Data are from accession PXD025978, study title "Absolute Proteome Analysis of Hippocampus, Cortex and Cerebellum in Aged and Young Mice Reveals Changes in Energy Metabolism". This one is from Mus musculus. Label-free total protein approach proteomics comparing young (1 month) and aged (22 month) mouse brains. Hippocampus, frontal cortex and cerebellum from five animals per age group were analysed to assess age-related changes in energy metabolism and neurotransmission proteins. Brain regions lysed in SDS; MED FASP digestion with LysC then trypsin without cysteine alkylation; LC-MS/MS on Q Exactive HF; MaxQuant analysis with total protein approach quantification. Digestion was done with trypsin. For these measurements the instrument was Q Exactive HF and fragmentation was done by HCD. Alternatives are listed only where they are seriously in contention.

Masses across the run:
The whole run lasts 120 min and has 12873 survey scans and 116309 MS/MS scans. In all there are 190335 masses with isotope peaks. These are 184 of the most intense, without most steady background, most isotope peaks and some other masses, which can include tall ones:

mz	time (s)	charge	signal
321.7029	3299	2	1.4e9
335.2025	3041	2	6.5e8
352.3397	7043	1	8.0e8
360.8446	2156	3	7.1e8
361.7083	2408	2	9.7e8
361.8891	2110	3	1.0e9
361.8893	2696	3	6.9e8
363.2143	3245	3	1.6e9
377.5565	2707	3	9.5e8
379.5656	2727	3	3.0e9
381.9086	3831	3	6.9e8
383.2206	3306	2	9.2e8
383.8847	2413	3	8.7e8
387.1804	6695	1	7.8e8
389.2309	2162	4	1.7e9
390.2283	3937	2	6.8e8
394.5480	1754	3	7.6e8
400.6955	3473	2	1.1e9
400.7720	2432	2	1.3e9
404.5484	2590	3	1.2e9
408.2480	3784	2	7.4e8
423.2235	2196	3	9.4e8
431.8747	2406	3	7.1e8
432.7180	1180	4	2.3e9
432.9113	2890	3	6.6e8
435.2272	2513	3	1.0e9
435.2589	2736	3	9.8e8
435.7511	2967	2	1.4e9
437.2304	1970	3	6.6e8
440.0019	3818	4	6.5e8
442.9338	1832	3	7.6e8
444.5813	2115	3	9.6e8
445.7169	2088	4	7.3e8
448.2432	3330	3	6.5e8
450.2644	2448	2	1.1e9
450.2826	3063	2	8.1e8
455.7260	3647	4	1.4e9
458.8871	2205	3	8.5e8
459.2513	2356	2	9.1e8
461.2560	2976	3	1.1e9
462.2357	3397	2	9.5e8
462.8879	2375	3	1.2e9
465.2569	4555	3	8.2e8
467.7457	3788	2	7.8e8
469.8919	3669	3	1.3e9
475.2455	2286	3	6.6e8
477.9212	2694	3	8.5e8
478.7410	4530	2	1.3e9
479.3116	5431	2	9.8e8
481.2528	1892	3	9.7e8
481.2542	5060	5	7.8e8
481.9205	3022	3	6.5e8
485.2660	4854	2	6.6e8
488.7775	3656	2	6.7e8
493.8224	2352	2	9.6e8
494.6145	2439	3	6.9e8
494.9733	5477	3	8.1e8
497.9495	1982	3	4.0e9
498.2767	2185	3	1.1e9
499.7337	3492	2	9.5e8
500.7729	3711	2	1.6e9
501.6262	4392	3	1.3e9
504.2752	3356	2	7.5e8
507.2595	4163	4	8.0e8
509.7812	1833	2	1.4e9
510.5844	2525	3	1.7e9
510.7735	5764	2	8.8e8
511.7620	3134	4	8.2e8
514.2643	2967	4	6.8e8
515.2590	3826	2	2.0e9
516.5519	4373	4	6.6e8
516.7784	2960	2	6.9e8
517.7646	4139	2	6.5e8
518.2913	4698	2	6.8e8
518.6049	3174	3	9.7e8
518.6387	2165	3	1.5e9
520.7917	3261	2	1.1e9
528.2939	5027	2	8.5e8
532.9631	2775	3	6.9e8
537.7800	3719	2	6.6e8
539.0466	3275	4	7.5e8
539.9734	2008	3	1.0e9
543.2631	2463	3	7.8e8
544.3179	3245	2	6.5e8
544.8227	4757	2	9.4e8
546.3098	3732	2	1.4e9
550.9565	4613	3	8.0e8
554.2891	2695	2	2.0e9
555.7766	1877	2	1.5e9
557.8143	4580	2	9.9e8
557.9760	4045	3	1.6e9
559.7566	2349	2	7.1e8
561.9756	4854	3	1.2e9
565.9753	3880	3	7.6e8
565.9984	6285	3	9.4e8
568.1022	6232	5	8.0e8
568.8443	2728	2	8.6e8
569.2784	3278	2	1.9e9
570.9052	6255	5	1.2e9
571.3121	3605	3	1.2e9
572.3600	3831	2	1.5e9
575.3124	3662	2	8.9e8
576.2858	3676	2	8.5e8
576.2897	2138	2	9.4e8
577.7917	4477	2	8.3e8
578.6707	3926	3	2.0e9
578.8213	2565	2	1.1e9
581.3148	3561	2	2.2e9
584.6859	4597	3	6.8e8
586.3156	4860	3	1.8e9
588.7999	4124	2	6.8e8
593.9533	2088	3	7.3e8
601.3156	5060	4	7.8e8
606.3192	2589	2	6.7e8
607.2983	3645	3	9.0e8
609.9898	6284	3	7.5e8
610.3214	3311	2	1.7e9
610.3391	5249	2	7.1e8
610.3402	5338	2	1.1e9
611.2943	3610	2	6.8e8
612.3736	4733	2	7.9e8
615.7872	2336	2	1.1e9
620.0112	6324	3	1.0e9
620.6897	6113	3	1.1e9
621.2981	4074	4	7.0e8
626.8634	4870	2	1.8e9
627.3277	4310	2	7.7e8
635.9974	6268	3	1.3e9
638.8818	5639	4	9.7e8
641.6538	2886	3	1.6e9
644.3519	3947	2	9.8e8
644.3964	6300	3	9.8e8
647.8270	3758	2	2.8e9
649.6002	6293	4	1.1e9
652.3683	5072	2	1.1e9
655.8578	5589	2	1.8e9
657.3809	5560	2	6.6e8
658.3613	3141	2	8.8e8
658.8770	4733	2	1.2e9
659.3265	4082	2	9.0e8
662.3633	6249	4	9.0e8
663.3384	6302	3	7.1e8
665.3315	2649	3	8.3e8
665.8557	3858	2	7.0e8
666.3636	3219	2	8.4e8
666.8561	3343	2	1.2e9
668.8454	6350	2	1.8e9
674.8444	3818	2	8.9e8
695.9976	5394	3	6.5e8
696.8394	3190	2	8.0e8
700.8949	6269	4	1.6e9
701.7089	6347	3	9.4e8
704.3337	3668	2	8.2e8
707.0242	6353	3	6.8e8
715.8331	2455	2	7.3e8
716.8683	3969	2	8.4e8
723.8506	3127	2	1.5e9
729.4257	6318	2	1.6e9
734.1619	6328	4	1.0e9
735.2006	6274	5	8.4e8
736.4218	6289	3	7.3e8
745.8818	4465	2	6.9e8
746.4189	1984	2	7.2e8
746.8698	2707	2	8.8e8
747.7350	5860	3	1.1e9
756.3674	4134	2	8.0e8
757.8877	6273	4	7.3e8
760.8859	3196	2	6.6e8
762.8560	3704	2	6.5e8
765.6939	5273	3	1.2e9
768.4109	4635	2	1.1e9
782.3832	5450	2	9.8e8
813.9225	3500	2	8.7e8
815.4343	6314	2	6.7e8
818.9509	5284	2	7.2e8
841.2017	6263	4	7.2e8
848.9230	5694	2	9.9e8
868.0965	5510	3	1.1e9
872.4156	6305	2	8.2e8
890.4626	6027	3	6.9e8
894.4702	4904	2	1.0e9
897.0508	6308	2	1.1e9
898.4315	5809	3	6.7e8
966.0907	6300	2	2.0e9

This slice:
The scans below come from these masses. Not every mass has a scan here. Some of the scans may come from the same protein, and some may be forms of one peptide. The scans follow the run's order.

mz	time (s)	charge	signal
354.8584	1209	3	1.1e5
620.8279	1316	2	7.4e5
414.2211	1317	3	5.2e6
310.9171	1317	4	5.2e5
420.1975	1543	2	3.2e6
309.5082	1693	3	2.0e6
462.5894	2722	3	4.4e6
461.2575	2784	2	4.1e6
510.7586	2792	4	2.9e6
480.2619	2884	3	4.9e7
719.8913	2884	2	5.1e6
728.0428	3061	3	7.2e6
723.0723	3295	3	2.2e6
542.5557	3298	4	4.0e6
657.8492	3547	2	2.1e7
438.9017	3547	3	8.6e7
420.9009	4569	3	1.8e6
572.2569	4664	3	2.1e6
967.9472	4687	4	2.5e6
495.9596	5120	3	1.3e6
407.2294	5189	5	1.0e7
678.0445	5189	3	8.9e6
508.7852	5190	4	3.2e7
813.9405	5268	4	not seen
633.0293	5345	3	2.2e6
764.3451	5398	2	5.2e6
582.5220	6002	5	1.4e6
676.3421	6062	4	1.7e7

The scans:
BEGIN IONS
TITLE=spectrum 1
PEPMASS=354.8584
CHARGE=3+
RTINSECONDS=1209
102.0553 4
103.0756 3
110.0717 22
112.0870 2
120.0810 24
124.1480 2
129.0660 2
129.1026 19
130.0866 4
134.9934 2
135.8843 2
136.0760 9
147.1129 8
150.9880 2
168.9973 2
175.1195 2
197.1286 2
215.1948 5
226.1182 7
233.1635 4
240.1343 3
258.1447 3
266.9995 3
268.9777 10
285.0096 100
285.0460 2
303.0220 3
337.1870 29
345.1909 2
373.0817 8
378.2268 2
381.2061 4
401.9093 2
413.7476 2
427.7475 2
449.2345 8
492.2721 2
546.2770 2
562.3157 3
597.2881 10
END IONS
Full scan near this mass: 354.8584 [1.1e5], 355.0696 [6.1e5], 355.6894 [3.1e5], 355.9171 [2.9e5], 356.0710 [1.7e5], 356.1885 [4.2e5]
ID: unidentified

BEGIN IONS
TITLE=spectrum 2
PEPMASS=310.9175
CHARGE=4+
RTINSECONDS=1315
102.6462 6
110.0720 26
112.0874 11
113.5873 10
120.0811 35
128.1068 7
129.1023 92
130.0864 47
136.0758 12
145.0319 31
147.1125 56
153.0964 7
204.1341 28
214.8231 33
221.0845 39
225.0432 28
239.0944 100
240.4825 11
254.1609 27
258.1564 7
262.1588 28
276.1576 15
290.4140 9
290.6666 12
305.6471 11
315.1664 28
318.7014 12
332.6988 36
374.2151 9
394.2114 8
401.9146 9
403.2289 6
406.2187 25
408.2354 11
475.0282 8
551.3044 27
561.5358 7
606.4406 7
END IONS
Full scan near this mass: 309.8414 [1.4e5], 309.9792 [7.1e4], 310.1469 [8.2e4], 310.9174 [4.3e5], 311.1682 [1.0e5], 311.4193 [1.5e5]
ID: GSRLHLM[Oxidation]PEGK, near certain
Source protein: Serine hydrolase BPHL (Bphl, Q8R164)
Matched peaks:
  110.0720 imm. H
  112.0874 imm. R-NH3
  129.1023 y1-H2O
  130.0864 y1-NH3
  147.1125 y1
  204.1341 y2
  276.1576 b5++
  315.1664 y3-H2O
  332.6988 b6++
  406.2187 b7++
  551.3044 b5

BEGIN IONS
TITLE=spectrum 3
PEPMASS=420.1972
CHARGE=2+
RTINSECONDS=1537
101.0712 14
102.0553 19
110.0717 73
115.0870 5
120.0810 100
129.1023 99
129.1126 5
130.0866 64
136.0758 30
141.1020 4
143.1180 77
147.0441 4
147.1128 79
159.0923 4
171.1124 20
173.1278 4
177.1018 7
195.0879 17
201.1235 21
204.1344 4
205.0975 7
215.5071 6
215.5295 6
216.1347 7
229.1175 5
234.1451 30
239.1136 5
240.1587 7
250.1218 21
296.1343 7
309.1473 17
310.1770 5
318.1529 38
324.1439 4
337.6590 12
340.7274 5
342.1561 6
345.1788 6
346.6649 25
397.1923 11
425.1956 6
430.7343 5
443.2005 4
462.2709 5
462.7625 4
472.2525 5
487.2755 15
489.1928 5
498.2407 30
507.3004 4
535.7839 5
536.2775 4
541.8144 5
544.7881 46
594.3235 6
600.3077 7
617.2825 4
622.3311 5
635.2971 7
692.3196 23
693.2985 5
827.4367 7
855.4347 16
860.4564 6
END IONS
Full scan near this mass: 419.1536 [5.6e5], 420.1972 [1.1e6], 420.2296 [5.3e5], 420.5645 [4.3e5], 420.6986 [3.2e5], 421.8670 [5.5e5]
ID: FGHTFCK, near certain
Source protein: Transcriptional activator protein Pur-alpha (Pura, P42669)
Matched peaks:
  110.0717 imm. H
  120.0810 imm. F
  129.1023 y1-H2O
  130.0866 y1-NH3
  147.1128 y1
  177.1018 a2
  195.0879 int GH
  205.0975 b2
  239.1136 int HT
  250.1218 y2
  296.1343 int GHT
  309.1473 y5-H2O++
  318.1529 y5++
  324.1439 b3-H2O
  337.6590 y6-H2O++
  342.1561 b3
  346.6649 y6++
  397.1923 y3
  425.1956 b4-H2O
  443.2005 b4
  489.1928 int HTFC
  498.2407 y4
  617.2825 y5-H2O
  635.2971 y5
  692.3196 y6

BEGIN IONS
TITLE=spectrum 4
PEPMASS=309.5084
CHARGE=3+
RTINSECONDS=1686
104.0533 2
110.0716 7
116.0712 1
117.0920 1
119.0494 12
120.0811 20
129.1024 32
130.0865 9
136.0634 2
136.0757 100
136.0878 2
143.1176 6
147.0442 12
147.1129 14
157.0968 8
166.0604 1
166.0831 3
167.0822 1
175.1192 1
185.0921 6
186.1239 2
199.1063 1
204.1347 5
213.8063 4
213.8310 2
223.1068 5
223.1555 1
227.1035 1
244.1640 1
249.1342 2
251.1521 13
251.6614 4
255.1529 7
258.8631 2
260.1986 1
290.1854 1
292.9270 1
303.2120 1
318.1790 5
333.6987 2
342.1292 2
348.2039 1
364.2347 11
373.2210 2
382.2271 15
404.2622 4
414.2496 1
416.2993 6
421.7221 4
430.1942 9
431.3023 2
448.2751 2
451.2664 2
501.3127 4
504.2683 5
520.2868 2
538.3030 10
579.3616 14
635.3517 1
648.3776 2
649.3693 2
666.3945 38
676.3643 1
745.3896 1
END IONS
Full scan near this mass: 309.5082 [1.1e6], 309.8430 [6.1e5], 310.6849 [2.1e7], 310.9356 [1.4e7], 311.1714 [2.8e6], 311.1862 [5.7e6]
ID: YPSYIRK, near certain
Source protein: Serine hydrolase BPHL (Bphl, Q8R164)
Matched peaks:
  129.1024 y1-H2O
  130.0865 y1-NH3
  136.0757 imm. Y
  147.1129 y1
  157.0968 int PS-CO
  167.0822 int PS-H2O
  185.0921 int PS
  255.1529 y6+++
  290.1854 y4++
  303.2120 y2
  333.6987 y5++
  373.2210 y6-H2O++
  382.2271 y6++
  416.2993 y3
  520.2868 int SYIR
  579.3616 y4
  648.3776 y5-H2O
  649.3693 y5-NH3
  666.3945 y5

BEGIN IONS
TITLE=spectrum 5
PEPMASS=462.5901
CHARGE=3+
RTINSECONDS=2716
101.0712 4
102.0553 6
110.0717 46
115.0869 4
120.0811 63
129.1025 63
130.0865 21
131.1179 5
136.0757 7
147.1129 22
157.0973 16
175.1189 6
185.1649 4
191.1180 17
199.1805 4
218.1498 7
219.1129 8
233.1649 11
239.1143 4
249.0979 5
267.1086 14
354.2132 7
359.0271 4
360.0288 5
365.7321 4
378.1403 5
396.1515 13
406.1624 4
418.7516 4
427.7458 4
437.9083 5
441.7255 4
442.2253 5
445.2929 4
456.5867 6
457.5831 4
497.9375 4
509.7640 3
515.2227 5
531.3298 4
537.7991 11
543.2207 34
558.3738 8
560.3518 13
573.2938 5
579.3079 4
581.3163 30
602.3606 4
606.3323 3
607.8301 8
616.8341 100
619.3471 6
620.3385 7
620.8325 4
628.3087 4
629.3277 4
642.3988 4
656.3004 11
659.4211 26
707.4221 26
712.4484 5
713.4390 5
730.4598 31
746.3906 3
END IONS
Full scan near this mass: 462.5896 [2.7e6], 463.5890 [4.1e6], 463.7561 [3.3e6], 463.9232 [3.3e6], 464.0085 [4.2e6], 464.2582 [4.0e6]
ID: HEEFIATIRAAK, near certain
Source protein: Zinc finger C2HC domain-containing protein 1A (Zc2hc1a, Q8BJH1)
Matched peaks:
  102.0553 imm. E
  110.0717 imm. H
  120.0811 imm. F
  129.1025 y1-H2O
  130.0865 y1-NH3
  147.1129 y1
  218.1498 y2
  239.1143 a2
  249.0979 b2-H2O
  267.1086 b2
  365.7321 y7++
  378.1403 b3-H2O
  396.1515 b3
  406.1624 int EEF
  445.2929 y4
  456.5867 precursor-H2O+++
  515.2227 a4
  543.2207 b4
  558.3738 y5
  628.3087 a5
  642.3988 y6-NH3
  656.3004 b5
  659.4211 y6
  712.4484 y7-H2O
  713.4390 y7-NH3
  730.4598 y7

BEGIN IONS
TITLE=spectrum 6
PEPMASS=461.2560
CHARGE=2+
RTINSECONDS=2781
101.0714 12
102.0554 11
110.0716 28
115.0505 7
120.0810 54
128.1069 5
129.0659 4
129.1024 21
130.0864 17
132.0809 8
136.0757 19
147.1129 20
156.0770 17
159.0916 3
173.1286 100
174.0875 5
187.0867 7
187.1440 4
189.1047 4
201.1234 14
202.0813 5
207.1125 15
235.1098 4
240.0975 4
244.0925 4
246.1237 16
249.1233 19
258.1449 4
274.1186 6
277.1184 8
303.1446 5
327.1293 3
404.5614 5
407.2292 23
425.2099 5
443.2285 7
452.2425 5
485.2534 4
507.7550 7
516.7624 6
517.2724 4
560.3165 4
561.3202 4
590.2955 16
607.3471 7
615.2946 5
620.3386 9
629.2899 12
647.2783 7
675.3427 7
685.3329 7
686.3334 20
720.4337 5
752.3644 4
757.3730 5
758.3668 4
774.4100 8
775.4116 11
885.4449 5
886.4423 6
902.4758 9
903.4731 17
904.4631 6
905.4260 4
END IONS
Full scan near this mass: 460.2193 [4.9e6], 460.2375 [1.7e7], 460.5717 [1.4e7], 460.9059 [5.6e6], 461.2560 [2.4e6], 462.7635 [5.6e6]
ID: NSITVPYK, near certain
Source protein: Transcriptional activator protein Pur-alpha (Pura, P42669)
Matched peaks:
  129.1024 y1-H2O
  130.0864 y1-NH3
  136.0757 imm. Y
  147.1129 y1
  174.0875 a2
  202.0813 b2
  407.2292 y3
  452.2425 precursor-H2O++
  607.3471 y5
  720.4337 y6
  758.3668 b7-NH3
  775.4116 b7
Probably mixed in: SLFEQVDREQK, 3+, precursor 460.24. Ions: b2 201.1234, y4 560.3165, y5 675.3427, y6 774.4100, y7 902.4758

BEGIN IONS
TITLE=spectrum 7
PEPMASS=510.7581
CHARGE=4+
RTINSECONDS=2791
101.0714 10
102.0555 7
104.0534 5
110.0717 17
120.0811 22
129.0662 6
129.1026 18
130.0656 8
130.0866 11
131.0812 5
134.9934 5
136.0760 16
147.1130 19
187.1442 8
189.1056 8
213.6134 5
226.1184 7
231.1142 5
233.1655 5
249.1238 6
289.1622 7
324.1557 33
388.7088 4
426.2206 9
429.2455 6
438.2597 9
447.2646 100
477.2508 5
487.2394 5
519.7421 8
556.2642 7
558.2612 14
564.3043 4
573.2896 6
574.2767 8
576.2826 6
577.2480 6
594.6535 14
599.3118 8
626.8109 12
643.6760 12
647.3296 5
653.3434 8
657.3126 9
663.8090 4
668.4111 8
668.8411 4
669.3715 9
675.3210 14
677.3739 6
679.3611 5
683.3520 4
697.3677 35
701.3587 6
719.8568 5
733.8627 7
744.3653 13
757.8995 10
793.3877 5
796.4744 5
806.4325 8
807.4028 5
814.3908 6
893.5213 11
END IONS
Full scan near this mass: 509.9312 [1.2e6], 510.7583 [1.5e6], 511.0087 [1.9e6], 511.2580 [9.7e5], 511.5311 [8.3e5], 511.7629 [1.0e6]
ID: RGSWSTLTLSHAHEVCQK, near certain
Source protein: Disks large-associated protein 4 (Dlgap4, B1AZP2)
Matched peaks:
  101.0714 imm. Q
  102.0555 imm. E
  110.0717 imm. H
  129.1026 y1-H2O
  130.0866 y1-NH3
  147.1130 y1
  477.2508 y4
  487.2394 b4
  519.7421 y9++
  556.2642 b5-H2O
  574.2767 b5
  576.2826 y10++
  626.8109 y11++
  647.3296 a6
  657.3126 b6-H2O
  675.3210 b6
  683.3520 y12++
  733.8627 y13++
  814.3908 y7

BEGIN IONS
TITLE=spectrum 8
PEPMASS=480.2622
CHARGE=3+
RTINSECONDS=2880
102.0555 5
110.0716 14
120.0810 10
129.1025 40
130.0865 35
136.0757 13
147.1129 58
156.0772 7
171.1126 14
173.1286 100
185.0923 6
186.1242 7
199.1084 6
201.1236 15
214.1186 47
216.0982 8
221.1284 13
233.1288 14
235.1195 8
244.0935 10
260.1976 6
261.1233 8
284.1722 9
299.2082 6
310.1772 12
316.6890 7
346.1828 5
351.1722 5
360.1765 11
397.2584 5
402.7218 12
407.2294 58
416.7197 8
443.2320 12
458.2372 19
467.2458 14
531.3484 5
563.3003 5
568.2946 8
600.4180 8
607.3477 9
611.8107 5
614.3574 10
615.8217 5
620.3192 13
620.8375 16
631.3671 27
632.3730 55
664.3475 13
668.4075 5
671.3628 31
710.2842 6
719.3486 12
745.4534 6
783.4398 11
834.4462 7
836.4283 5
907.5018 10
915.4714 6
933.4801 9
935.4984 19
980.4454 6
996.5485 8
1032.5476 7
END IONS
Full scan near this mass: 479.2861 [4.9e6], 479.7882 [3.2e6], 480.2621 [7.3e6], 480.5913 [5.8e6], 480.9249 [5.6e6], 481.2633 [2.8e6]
Compared with scan 6, the neutral mass is about 517.27 Da heavier. Shared peaks include that scan's y1, y3 and y5. Moved by the same mass: scan 6's b2 to 719.3486 (b6 here).
ID: PTYRNSITVPYK, near certain
Source protein: Transcriptional activator protein Pur-alpha (Pura, P42669)
Matched peaks:
  129.1025 y1-H2O
  130.0865 y1-NH3
  136.0757 imm. Y
  147.1129 y1
  171.1126 a2
  199.1084 b2
  310.1772 y2
  351.1722 b6-H2O++
  360.1765 b6++
  407.2294 y3
  416.7197 b7++
  458.2372 b8-H2O++
  467.2458 b8++
  607.3477 y5
  620.8375 y10++
  671.3628 y11++
  719.3486 b6
  915.4714 b8-H2O
  933.4801 b8
  1032.5476 b9

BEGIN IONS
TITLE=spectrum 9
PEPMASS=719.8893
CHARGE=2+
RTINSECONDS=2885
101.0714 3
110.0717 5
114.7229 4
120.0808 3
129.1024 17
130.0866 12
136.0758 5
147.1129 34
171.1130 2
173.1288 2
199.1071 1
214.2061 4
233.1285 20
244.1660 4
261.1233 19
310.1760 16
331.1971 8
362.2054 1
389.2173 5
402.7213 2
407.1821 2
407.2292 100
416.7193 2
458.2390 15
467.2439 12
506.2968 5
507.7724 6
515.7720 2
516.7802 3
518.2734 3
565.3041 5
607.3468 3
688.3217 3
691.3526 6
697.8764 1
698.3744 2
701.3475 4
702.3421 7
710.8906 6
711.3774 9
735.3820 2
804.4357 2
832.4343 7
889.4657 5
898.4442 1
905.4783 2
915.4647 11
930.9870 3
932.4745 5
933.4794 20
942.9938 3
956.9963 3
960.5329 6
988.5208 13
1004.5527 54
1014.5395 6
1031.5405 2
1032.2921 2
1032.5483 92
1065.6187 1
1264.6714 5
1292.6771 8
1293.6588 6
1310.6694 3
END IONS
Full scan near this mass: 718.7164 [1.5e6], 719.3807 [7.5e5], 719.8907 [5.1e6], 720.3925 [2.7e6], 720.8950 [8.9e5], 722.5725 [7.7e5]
The same neutral mass as scan 8, in a different charge state and at about the same time. The peaks in common include that scan's b7++, b8, b8++, b9, y1, y2, y3 and y5.
ID: PTYRNSITVPYK, near certain
Source protein: Transcriptional activator protein Pur-alpha (Pura, P42669)
Matched peaks:
  129.1024 y1-H2O
  130.0866 y1-NH3
  136.0758 imm. Y
  147.1129 y1
  171.1130 a2
  199.1071 b2
  233.1285 int PY-CO
  261.1233 int PY
  310.1760 y2
  389.2173 y3-H2O
  407.2292 y3
  416.7193 b7++
  458.2390 b8-H2O++
  467.2439 b8++
  506.2968 y4
  507.7724 b9-H2O++
  516.7802 b9++
  518.2734 b4
  565.3041 b10++
  607.3468 y5
  710.8906 precursor-H2O++
  711.3774 precursor-NH3++
  804.4357 a7
  832.4343 b7
  915.4647 b8-H2O
  933.4794 b8
  1004.5527 a9
  1014.5395 b9-H2O
  1032.5483 b9

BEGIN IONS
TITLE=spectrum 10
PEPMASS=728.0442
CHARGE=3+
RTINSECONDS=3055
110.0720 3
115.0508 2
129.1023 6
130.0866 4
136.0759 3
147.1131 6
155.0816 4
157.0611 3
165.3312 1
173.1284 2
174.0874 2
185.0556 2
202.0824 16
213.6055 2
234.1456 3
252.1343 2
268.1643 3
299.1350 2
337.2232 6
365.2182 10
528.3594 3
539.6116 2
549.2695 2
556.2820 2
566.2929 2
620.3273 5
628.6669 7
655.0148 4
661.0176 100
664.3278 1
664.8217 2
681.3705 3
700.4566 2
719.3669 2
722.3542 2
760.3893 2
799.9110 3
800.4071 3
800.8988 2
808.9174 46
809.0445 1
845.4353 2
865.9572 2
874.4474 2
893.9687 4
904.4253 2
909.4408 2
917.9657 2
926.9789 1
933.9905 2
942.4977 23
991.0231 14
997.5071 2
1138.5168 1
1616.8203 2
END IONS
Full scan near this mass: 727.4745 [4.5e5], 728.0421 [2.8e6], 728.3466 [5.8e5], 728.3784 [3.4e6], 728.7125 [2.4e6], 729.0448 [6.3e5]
ID: SNPPGIPSSGSSRLPQPSTTSK, very likely
Source protein: Zinc finger C2HC domain-containing protein 1A (Zc2hc1a, Q8BJH1)
Matched peaks:
  129.1023 y1-H2O
  130.0866 y1-NH3
  147.1131 y1
  155.0816 int PG
  174.0874 a2
  185.0556 b2-NH3
  202.0824 b2
  234.1456 y2
  252.1343 int PPG
  268.1643 int PGI
  299.1350 b3
  365.2182 int PPGI
  549.2695 b6-NH3
  566.2929 b6
  620.3273 y6
  628.6669 y19+++
  661.0176 y20+++
  760.3893 y15++
  799.9110 y16-H2O++
  800.4071 y16-NH3++
  808.9174 y16++
  845.4353 y8
  893.9687 y18++
  933.9905 y19-NH3++
  942.4977 y19++
  991.0231 y20++
  1616.8203 y16

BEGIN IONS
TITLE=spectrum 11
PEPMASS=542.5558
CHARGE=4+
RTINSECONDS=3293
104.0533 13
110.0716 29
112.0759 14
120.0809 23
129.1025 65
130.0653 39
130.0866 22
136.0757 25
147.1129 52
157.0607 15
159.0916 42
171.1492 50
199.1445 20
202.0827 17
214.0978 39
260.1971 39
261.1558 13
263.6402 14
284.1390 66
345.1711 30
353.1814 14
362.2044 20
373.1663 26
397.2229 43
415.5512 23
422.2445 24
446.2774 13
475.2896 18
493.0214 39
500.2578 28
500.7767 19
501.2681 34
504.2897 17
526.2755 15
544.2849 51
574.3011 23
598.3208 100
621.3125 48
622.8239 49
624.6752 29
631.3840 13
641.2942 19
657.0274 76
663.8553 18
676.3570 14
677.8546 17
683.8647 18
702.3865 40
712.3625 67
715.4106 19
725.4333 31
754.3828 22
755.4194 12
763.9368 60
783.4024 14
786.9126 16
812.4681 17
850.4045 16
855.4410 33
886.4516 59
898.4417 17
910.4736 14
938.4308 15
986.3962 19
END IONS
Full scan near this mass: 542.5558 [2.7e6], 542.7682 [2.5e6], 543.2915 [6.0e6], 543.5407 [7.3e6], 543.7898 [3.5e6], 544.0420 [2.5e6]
ID: ARNTTPPSLARNSVAGVLTNK, very likely
Source protein: Zinc finger C2HC domain-containing protein 1A (Zc2hc1a, Q8BJH1)
Matched peaks:
  129.1025 y1-H2O
  130.0866 y1-NH3
  147.1129 y1
  261.1558 y2
  263.6402 b5-H2O++
  362.2044 y3
  475.2896 y4
  526.2755 b5-H2O
  544.2849 b5
  631.3840 y6
  683.8647 b13++
  715.4106 y14++
  755.4194 y15-NH3++
  763.9368 y15++
  812.4681 y16++

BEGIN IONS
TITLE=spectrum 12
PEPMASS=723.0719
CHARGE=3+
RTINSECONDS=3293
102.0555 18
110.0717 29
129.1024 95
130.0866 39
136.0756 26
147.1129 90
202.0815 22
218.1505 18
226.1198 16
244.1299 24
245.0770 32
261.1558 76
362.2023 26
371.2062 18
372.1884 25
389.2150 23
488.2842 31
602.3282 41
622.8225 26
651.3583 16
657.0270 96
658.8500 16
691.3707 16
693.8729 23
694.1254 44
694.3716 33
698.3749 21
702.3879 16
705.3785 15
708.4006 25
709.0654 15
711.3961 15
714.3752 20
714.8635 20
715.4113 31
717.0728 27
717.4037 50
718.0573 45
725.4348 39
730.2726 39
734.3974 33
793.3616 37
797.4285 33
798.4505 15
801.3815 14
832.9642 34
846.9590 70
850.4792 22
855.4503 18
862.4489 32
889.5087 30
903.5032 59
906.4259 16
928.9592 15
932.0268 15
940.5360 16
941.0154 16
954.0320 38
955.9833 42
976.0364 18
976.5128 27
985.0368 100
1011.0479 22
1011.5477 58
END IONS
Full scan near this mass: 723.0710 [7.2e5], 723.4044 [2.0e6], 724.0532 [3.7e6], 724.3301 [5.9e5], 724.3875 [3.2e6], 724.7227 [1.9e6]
Same neutral mass as scan 11, at another charge and at about the same time. The peaks in common include that scan's y1, y2, y3 and y14++.
ID: ARNTTPPSLARNSVAGVLTNK, very likely
Source protein: Zinc finger C2HC domain-containing protein 1A (Zc2hc1a, Q8BJH1)
Matched peaks:
  129.1024 y1-H2O
  130.0866 y1-NH3
  147.1129 y1
  244.1299 y2-NH3
  261.1558 y2
  362.2023 y3
  372.1884 int NSVA
  715.4113 y14++
  717.0728 precursor-H2O+++
  717.4037 precursor-H2O+++ M+1
  797.4285 b16++
  846.9590 b17++
  903.5032 b18++
  954.0320 b19++
  1011.0479 b20++

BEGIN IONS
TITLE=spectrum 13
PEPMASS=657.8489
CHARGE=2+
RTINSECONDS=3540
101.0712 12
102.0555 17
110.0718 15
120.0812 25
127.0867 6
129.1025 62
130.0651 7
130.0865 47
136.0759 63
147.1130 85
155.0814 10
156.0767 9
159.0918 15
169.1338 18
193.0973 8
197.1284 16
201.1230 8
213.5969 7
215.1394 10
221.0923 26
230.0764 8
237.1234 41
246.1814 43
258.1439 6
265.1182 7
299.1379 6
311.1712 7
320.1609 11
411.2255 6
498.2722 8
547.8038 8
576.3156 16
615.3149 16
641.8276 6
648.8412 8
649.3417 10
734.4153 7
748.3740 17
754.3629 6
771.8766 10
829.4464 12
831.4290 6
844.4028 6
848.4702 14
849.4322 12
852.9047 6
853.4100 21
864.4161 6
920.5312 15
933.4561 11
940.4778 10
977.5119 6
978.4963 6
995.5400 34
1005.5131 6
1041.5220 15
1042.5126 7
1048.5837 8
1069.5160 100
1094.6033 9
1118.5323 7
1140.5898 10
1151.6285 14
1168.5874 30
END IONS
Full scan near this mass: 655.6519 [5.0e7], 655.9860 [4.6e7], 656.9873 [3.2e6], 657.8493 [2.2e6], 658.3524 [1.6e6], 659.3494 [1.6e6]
ID: YGVFMRVSEVK, near certain
Source protein: Transcriptional activator protein Pur-alpha (Pura, P42669)
Matched peaks:
  102.0555 imm. E
  120.0812 imm. F
  129.1025 y1-H2O
  130.0865 y1-NH3
  136.0759 imm. Y
  147.1130 y1
  193.0973 a2
  221.0923 b2
  246.1814 y2
  320.1609 b3
  498.2722 y8++
  547.8038 y9++
  576.3156 y10++
  648.8412 precursor-H2O++
  649.3417 precursor-NH3++
  754.3629 b6
  848.4702 y7
  940.4778 b8
  995.5400 y8
  1041.5220 a9
  1069.5160 b9
  1094.6033 y9
  1140.5898 a10
  1151.6285 y10
  1168.5874 b10

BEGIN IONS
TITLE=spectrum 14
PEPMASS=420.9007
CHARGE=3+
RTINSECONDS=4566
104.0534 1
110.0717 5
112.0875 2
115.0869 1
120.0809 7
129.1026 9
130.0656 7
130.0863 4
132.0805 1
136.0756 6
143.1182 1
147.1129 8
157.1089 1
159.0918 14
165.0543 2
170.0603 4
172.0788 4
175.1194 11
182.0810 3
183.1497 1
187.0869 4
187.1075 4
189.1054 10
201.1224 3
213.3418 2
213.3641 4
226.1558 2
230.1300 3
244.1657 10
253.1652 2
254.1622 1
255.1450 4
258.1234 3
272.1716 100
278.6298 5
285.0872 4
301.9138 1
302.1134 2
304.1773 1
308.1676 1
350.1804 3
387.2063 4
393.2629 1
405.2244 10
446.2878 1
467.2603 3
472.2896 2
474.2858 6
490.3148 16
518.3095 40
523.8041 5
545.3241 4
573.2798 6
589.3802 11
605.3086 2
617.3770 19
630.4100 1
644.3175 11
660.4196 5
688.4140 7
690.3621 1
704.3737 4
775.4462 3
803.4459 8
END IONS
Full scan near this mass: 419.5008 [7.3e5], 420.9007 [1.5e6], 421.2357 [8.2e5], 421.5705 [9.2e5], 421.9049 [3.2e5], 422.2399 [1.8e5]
ID: RFTLVAWDPR, near certain
Source protein: Serine hydrolase BPHL (Bphl, Q8R164)
Matched peaks:
  112.0875 imm. R-NH3
  120.0809 imm. F
  157.1089 y1-H2O
  159.0918 imm. W
  175.1194 y1
  230.1300 int AW-CO
  254.1622 y2-H2O
  255.1450 y2-NH3
  258.1234 int AW
  272.1716 y2
  278.6298 y4-NH3++
  302.1134 int WD
  304.1773 b2
  405.2244 b3
  490.3148 a4
  518.3095 b4
  573.2798 y4
  589.3802 a5
  617.3770 b5
  644.3175 y5
  660.4196 a6
  688.4140 b6

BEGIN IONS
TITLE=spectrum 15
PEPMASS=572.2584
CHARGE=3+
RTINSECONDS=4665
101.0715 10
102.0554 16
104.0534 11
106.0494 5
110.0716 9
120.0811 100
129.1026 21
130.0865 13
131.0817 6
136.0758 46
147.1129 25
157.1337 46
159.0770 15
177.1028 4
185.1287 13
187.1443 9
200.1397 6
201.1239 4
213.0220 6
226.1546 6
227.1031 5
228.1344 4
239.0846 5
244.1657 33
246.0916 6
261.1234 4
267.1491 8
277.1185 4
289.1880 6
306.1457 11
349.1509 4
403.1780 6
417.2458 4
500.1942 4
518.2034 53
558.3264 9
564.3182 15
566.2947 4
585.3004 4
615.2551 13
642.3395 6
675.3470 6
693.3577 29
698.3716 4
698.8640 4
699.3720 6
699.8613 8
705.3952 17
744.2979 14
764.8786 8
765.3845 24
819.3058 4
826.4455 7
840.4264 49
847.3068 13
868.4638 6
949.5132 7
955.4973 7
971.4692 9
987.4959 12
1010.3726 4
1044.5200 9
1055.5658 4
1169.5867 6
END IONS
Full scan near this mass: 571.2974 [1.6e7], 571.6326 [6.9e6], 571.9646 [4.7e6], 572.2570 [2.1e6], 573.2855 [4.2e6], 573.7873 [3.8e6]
ID: RMDDPECYFNSLPK, near certain
Source protein: Kynurenine--oxoglutarate transaminase 3 (Kyat3, Q71RI9)
Matched peaks:
  102.0554 imm. E
  104.0534 imm. M
  120.0811 imm. F
  129.1026 y1-H2O
  130.0865 y1-NH3
  136.0758 imm. Y
  147.1129 y1
  201.1239 int SL
  226.1546 y2-H2O
  227.1031 int PE
  244.1657 y2
  349.1509 int FNS
  403.1780 b3
  500.1942 b4-H2O
  518.2034 b4
  558.3264 y5
  615.2551 b5
  705.3952 y6
  744.2979 b6
  847.3068 b7
  868.4638 y7
  971.4692 y8
  1010.3726 b8

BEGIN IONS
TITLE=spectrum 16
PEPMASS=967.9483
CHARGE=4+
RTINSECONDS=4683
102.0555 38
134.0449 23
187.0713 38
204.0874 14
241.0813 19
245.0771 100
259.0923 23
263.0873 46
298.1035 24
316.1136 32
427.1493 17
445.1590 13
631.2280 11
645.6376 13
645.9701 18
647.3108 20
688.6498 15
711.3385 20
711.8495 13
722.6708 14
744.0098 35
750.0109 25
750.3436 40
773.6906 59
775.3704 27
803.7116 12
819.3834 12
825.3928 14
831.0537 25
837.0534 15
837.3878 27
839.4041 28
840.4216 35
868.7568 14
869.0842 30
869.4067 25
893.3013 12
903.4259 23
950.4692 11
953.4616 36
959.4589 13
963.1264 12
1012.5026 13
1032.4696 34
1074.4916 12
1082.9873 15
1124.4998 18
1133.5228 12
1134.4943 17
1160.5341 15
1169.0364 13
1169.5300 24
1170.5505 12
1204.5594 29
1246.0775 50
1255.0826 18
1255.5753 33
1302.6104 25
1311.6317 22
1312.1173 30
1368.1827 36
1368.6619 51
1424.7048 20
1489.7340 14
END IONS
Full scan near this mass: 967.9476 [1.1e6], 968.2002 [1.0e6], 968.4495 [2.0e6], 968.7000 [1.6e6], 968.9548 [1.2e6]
ID: RAACEQLHQQQQQQQEETTAATLLLQGEEEGEED, near certain
Source protein: Transcriptional activator protein Pur-alpha (Pura, P42669)
Matched peaks:
  102.0555 imm. E
  134.0449 y1
  187.0713 int GE
  241.0813 int EE-H2O
  245.0771 y2-H2O
  259.0923 int EE
  263.0873 y2
  298.1035 int GEE-H2O
  316.1136 int GEE
  445.1590 int GEEE
  645.6376 b16+++
  645.9701 b16+++ M+1
  647.3108 b11++
  688.6498 b17+++
  711.3385 b12++
  775.3704 b13++
  837.0534 b22+++
  837.3878 b22+++ M+1
  839.4041 b14++
  893.3013 y8
  903.4259 b15++
  1032.4696 b17++
  1074.4916 b18-NH3++
  1082.9873 b18++
  1124.4998 b19-H2O++
  1133.5228 b19++
  1160.5341 b20-NH3++
  1169.0364 b20++
  1169.5300 b20++ M+1
  1204.5594 b21++
  1246.0775 b22-H2O++
  1255.0826 b22++
  1255.5753 b22++ M+1
  1302.6104 b23-H2O++
  1311.6317 b23++
  1424.7048 b25++

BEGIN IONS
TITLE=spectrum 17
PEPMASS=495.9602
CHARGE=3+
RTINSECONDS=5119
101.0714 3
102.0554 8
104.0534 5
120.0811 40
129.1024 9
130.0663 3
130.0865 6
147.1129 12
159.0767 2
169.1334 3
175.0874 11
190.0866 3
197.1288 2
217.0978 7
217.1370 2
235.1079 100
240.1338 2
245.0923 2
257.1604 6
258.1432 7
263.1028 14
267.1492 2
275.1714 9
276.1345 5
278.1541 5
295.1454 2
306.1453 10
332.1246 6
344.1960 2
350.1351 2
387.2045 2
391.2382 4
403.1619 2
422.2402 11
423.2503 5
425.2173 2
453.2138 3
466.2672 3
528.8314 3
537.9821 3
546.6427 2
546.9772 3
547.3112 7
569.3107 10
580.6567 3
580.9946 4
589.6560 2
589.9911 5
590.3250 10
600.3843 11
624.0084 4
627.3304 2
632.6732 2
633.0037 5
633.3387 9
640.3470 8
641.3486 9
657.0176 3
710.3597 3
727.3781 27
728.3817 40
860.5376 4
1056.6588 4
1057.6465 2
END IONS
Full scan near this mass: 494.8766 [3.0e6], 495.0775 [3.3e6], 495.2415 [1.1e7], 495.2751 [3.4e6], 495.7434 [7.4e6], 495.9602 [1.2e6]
ID: MAGAVPVFIPLRSK, toss-up
Source protein: Kynurenine--oxoglutarate transaminase 3 (Kyat3, Q71RI9), if the peptide is right
Matched peaks:
  104.0534 imm. M
  120.0811 imm. F
  129.1024 y1-H2O
  130.0865 y1-NH3
  147.1129 y1
  528.8314 y9++
  600.3843 y5
  860.5376 y7
  1056.6588 y9

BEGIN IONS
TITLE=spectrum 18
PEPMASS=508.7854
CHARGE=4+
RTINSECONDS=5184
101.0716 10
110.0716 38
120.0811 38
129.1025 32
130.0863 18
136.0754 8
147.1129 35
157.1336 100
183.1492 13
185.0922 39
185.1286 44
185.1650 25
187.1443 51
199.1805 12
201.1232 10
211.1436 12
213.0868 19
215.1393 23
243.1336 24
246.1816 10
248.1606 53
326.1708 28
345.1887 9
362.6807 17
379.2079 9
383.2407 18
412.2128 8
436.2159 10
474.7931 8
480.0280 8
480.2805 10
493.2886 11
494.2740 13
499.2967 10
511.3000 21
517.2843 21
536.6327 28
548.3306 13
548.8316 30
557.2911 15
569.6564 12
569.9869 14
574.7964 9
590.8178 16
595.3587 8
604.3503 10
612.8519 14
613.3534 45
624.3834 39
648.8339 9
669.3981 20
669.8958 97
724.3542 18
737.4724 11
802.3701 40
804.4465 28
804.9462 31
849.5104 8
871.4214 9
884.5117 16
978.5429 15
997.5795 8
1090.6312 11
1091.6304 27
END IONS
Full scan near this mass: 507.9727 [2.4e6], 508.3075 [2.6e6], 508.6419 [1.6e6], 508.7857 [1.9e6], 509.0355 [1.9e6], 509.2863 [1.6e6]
ID: DPLVPRFHADFLLQHVK, near certain
Source protein: Serine hydrolase BPHL (Bphl, Q8R164)
Matched peaks:
  101.0716 imm. Q
  110.0716 imm. H
  120.0811 imm. F
  129.1025 y1-H2O
  130.0863 y1-NH3
  147.1129 y1
  185.0922 a2
  213.0868 b2
  246.1816 y2
  326.1708 b3
  345.1887 b9+++
  379.2079 int LQH
  383.2407 y3
  480.0280 y16++++
  480.2805 y16++++ M+1
  493.2886 y4-H2O
  494.2740 y4-NH3
  511.3000 y4
  517.2843 b9++
  536.6327 y13+++
  569.6564 y14+++
  569.9869 y14+++ M+1
  574.7964 b10++
  624.3834 y5
  724.3542 int PRFHAD
  737.4724 y6
  804.4465 y13++
  804.9462 y13++ M+1

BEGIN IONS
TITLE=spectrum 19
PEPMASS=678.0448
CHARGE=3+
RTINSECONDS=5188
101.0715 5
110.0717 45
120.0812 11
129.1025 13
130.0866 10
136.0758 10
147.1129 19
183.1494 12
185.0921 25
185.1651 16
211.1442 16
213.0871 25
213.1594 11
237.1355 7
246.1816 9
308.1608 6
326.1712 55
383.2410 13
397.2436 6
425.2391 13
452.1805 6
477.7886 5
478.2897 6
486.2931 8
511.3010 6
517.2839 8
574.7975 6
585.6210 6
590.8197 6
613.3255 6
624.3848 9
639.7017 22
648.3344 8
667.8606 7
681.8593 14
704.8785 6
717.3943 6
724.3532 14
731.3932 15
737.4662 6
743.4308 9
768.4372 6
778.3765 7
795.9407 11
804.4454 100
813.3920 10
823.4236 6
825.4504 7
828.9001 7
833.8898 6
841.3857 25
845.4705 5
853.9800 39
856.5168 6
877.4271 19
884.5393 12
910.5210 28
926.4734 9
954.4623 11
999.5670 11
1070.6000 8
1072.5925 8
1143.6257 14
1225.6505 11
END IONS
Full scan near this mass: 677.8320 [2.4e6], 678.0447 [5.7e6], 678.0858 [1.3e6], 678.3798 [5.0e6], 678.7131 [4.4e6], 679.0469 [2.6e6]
Same neutral mass as scan 18, at another charge and at about the same time. Shared peaks include that scan's b10++, y1, y2, y3, y4, y5, y6 and y13++.
ID: DPLVPRFHADFLLQHVK, near certain
Source protein: Serine hydrolase BPHL (Bphl, Q8R164)
Matched peaks:
  101.0715 imm. Q
  110.0717 imm. H
  120.0812 imm. F
  129.1025 y1-H2O
  130.0866 y1-NH3
  147.1129 y1
  183.1494 int PL-CO
  185.0921 a2
  211.1442 int PL
  213.0871 b2
  237.1355 int HV
  246.1816 y2
  308.1608 b3-H2O
  326.1712 b3
  383.2410 y3
  397.2436 a4
  425.2391 b4
  511.3010 y4
  517.2839 b9++
  574.7975 b10++
  624.3848 y5
  639.7017 y16+++
  648.3344 b11++
  704.8785 b12++
  724.3532 int PRFHAD
  737.4662 y6
  795.9407 y13-NH3++
  804.4454 y13++
  845.4705 y14-NH3++
  853.9800 y14++
  884.5393 y7
  910.5210 y15++
  999.5670 y8
  1070.6000 y9
Probably mixed in: VIASELGSLPELK, 2+, precursor 678.39. Ions: b2 213.1594, y4 486.2931, y7 743.4308, y8 856.5168, y10 1072.5925, y11 1143.6257

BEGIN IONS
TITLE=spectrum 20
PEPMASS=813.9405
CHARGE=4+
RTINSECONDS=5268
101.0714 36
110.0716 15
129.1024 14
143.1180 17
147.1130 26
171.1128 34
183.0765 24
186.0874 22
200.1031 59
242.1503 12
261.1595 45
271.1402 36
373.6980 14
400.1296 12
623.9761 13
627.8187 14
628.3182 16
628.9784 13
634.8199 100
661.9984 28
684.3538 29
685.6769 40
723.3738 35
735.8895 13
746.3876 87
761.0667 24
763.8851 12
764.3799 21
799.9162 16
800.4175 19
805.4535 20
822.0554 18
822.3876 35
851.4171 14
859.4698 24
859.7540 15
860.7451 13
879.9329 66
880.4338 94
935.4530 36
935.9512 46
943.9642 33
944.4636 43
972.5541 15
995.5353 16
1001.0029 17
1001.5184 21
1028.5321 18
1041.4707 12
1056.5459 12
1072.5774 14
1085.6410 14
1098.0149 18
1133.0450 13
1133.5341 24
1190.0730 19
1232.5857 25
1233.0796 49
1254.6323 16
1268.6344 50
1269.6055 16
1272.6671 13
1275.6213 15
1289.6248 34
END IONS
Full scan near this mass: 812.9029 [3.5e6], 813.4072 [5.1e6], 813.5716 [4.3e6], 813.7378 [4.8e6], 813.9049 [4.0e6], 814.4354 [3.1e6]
ID: VAVN[Deamidated]GVHLHYQRVGEGEHAILLLPGMLGSGK, likely
Source protein: Serine hydrolase BPHL (Bphl, Q8R164), if the peptide is right
Matched peaks:
  101.0714 imm. Q
  110.0716 imm. H
  129.1024 y1-H2O
  143.1180 a2
  147.1130 y1
  171.1128 b2
  373.6980 y8++
  661.9984 b18+++
  685.6769 b19+++
  723.3738 b20+++
  746.3876 y8
  761.0667 b21+++
  859.4698 y9
  972.5541 y10
  1072.5774 y21-H2O++
  1085.6410 y11

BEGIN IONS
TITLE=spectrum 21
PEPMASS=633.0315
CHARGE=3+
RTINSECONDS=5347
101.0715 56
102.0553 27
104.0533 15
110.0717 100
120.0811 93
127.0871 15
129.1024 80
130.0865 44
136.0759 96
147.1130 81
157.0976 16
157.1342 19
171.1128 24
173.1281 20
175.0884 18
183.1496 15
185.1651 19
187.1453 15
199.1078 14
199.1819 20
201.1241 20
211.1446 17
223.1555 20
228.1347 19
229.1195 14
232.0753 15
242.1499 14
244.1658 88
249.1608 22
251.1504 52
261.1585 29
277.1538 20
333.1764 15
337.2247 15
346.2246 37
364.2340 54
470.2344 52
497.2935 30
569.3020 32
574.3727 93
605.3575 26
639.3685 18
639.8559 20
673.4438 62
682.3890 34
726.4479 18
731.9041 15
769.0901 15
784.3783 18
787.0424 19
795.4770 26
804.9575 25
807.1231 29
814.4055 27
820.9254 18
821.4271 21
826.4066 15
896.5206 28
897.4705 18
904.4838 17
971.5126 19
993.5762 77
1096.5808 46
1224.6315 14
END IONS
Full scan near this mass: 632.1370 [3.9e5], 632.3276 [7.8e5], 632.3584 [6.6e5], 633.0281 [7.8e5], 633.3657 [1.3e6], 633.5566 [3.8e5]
ID: HLLPLVQCPTLIVHGEK, near certain
Source protein: Serine hydrolase BPHL (Bphl, Q8R164)
Matched peaks:
  101.0715 imm. Q
  102.0553 imm. E
  110.0717 imm. H
  129.1024 y1-H2O
  130.0865 y1-NH3
  147.1130 y1
  171.1128 int PT-CO
  183.1496 int LP-CO
  199.1078 int PT
  211.1446 int LP
  223.1555 a2
  228.1347 int VQ
  232.0753 int QC
  251.1504 b2
  333.1764 y3
  337.2247 b6++
  346.2246 b3-H2O
  364.2340 b3
  470.2344 y4
  497.2935 y9++
  569.3020 y5
  574.3727 b5
  673.4438 b6
  682.3890 y6
  795.4770 y7
  896.5206 y8
  993.5762 y9
  1096.5808 y10
  1224.6315 y11

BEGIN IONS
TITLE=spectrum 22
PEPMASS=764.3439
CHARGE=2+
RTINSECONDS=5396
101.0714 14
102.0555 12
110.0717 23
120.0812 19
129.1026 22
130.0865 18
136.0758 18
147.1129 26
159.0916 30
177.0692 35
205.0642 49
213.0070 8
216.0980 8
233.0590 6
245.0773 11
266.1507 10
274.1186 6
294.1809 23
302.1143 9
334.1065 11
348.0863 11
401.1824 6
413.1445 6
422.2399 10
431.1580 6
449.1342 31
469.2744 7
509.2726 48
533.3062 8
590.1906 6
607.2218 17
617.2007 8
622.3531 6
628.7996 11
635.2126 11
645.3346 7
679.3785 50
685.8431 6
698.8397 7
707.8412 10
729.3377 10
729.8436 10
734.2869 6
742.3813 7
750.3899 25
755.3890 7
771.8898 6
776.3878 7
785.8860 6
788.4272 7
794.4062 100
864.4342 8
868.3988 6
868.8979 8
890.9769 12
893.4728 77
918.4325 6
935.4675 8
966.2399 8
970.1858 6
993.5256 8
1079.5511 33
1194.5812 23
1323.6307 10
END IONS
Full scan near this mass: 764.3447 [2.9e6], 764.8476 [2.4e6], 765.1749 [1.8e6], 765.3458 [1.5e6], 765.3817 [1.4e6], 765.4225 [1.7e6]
ID: TCEDWVDGISQFK, near certain
Source protein: Serine hydrolase BPHL (Bphl, Q8R164)
Matched peaks:
  101.0714 imm. Q
  102.0555 imm. E
  120.0812 imm. F
  129.1026 y1-H2O
  130.0865 y1-NH3
  147.1129 y1
  159.0916 imm. W
  177.0692 a2
  205.0642 b2
  216.0980 int SQ
  233.0590 int CE
  245.0773 int ED
  274.1186 int DW-CO
  294.1809 y2
  302.1143 int DW
  334.1065 b3
  348.0863 int CED
  401.1824 int DWV
  413.1445 int EDW-H2O
  422.2399 y3
  431.1580 int EDW
  449.1342 b4
  509.2726 y4
  607.2218 a5
  617.2007 b5-H2O
  622.3531 y5
  635.2126 b5
  679.3785 y6
  734.2869 b6
  776.3878 y7-H2O
  794.4062 y7
  893.4728 y8
  1079.5511 y9
  1194.5812 y10
  1323.6307 y11

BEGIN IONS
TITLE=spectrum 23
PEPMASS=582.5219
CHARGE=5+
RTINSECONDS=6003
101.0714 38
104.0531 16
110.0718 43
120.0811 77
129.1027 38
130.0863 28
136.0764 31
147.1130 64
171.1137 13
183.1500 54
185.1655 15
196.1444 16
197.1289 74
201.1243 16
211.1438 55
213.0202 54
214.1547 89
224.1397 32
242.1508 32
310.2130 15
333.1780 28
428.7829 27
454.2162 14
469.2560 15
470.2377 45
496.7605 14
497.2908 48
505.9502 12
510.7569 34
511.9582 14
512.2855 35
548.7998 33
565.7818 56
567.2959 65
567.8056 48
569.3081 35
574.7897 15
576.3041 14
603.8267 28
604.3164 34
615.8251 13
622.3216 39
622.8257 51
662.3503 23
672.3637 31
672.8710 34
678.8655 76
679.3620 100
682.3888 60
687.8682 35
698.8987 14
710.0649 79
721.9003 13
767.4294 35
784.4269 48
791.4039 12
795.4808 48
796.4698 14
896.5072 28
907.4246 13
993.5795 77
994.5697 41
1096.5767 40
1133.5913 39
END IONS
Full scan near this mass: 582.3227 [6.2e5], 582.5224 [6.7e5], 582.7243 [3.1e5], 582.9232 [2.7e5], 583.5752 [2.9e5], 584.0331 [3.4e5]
ID: QLPEGNICRHLLPLVQCPTLIVHGEK selected as M+1, near certain
Source protein: Serine hydrolase BPHL (Bphl, Q8R164)
Matched peaks:
  101.0714 a1
  110.0718 imm. H
  129.1027 y1-H2O
  130.0863 y1-NH3
  147.1130 y1
  183.1500 int LP-CO
  211.1438 int LP
  214.1547 a2
  224.1397 b2-H2O
  242.1508 b2
  310.2130 int PLV
  333.1780 y3
  470.2377 y4
  497.2908 y9++
  511.9582 y14+++
  548.7998 y10++
  565.7818 b10-H2O++
  569.3081 y5
  574.7897 b10++
  603.8267 y11-H2O++
  604.3164 y11-NH3++
  622.3216 b11-H2O++
  622.8257 b11-NH3++
  662.3503 y12++
  678.8655 b12-H2O++
  679.3620 b12-NH3++
  682.3888 y6
  687.8682 b12++
  767.4294 y14++
  784.4269 b14-NH3++
  795.4808 y7
  896.5072 y8
  993.5795 y9
  1096.5767 y10

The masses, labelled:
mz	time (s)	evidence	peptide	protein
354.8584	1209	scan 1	no label	-
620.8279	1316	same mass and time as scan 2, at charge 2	GSRLHLM[Oxidation]PEGK	Bphl
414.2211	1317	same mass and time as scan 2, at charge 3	GSRLHLM[Oxidation]PEGK	Bphl
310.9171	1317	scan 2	GSRLHLM[Oxidation]PEGK	Bphl
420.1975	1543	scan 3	FGHTFCK	Pura
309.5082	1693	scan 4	YPSYIRK	Bphl
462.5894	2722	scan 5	HEEFIATIRAAK	Zc2hc1a
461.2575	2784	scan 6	NSITVPYK	Pura
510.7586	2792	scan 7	RGSWSTLTLSHAHEVCQK	Dlgap4
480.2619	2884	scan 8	PTYRNSITVPYK	Pura
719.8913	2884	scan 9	PTYRNSITVPYK	Pura
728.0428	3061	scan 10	SNPPGIPSSGSSRLPQPSTTSK	Zc2hc1a
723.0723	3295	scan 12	ARNTTPPSLARNSVAGVLTNK	Zc2hc1a
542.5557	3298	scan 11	ARNTTPPSLARNSVAGVLTNK	Zc2hc1a
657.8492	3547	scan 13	YGVFMRVSEVK	Pura
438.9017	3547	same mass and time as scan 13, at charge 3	YGVFMRVSEVK	Pura
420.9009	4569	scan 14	RFTLVAWDPR	Bphl
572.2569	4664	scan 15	RMDDPECYFNSLPK	Kyat3
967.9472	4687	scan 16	RAACEQLHQQQQQQQEETTAATLLLQGEEEGEED	Pura
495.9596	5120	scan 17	MAGAVPVFIPLRSK (only a guess)	Kyat3, if the peptide is right
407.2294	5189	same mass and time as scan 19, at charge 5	DPLVPRFHADFLLQHVK	Bphl
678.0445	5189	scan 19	DPLVPRFHADFLLQHVK	Bphl
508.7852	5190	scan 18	DPLVPRFHADFLLQHVK	Bphl
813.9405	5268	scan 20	VAVN[Deamidated]GVHLHYQRVGEGEHAILLLPGMLGSGK (uncertain)	Bphl, if the peptide is right
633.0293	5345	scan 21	HLLPLVQCPTLIVHGEK	Bphl
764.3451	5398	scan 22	TCEDWVDGISQFK	Bphl
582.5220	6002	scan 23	QLPEGNICRHLLPLVQCPTLIVHGEK selected as M+1	Bphl
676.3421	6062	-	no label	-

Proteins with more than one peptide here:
- Scans 2, 4, 14, 18, 19, 21, 22 and 23: 7 peptides of Serine hydrolase BPHL (Bphl, Q8R164). These scans cover residues 88-97, 152-158 and 205-271 of its 291 residues. Scan 20 may belong here too.
- Scans 3, 6, 8, 9, 13 and 16: 5 peptides of Transcriptional activator protein Pur-alpha (Pura, P42669). These scans cover residues 239-261, 266-272 and 288-321 of its 321 residues.
- Scans 5, 10, 11 and 12: 3 peptides of Zinc finger C2HC domain-containing protein 1A (Zc2hc1a, Q8BJH1). These scans cover residues 84-95, 176-197 and 239-259 of its 324 residues.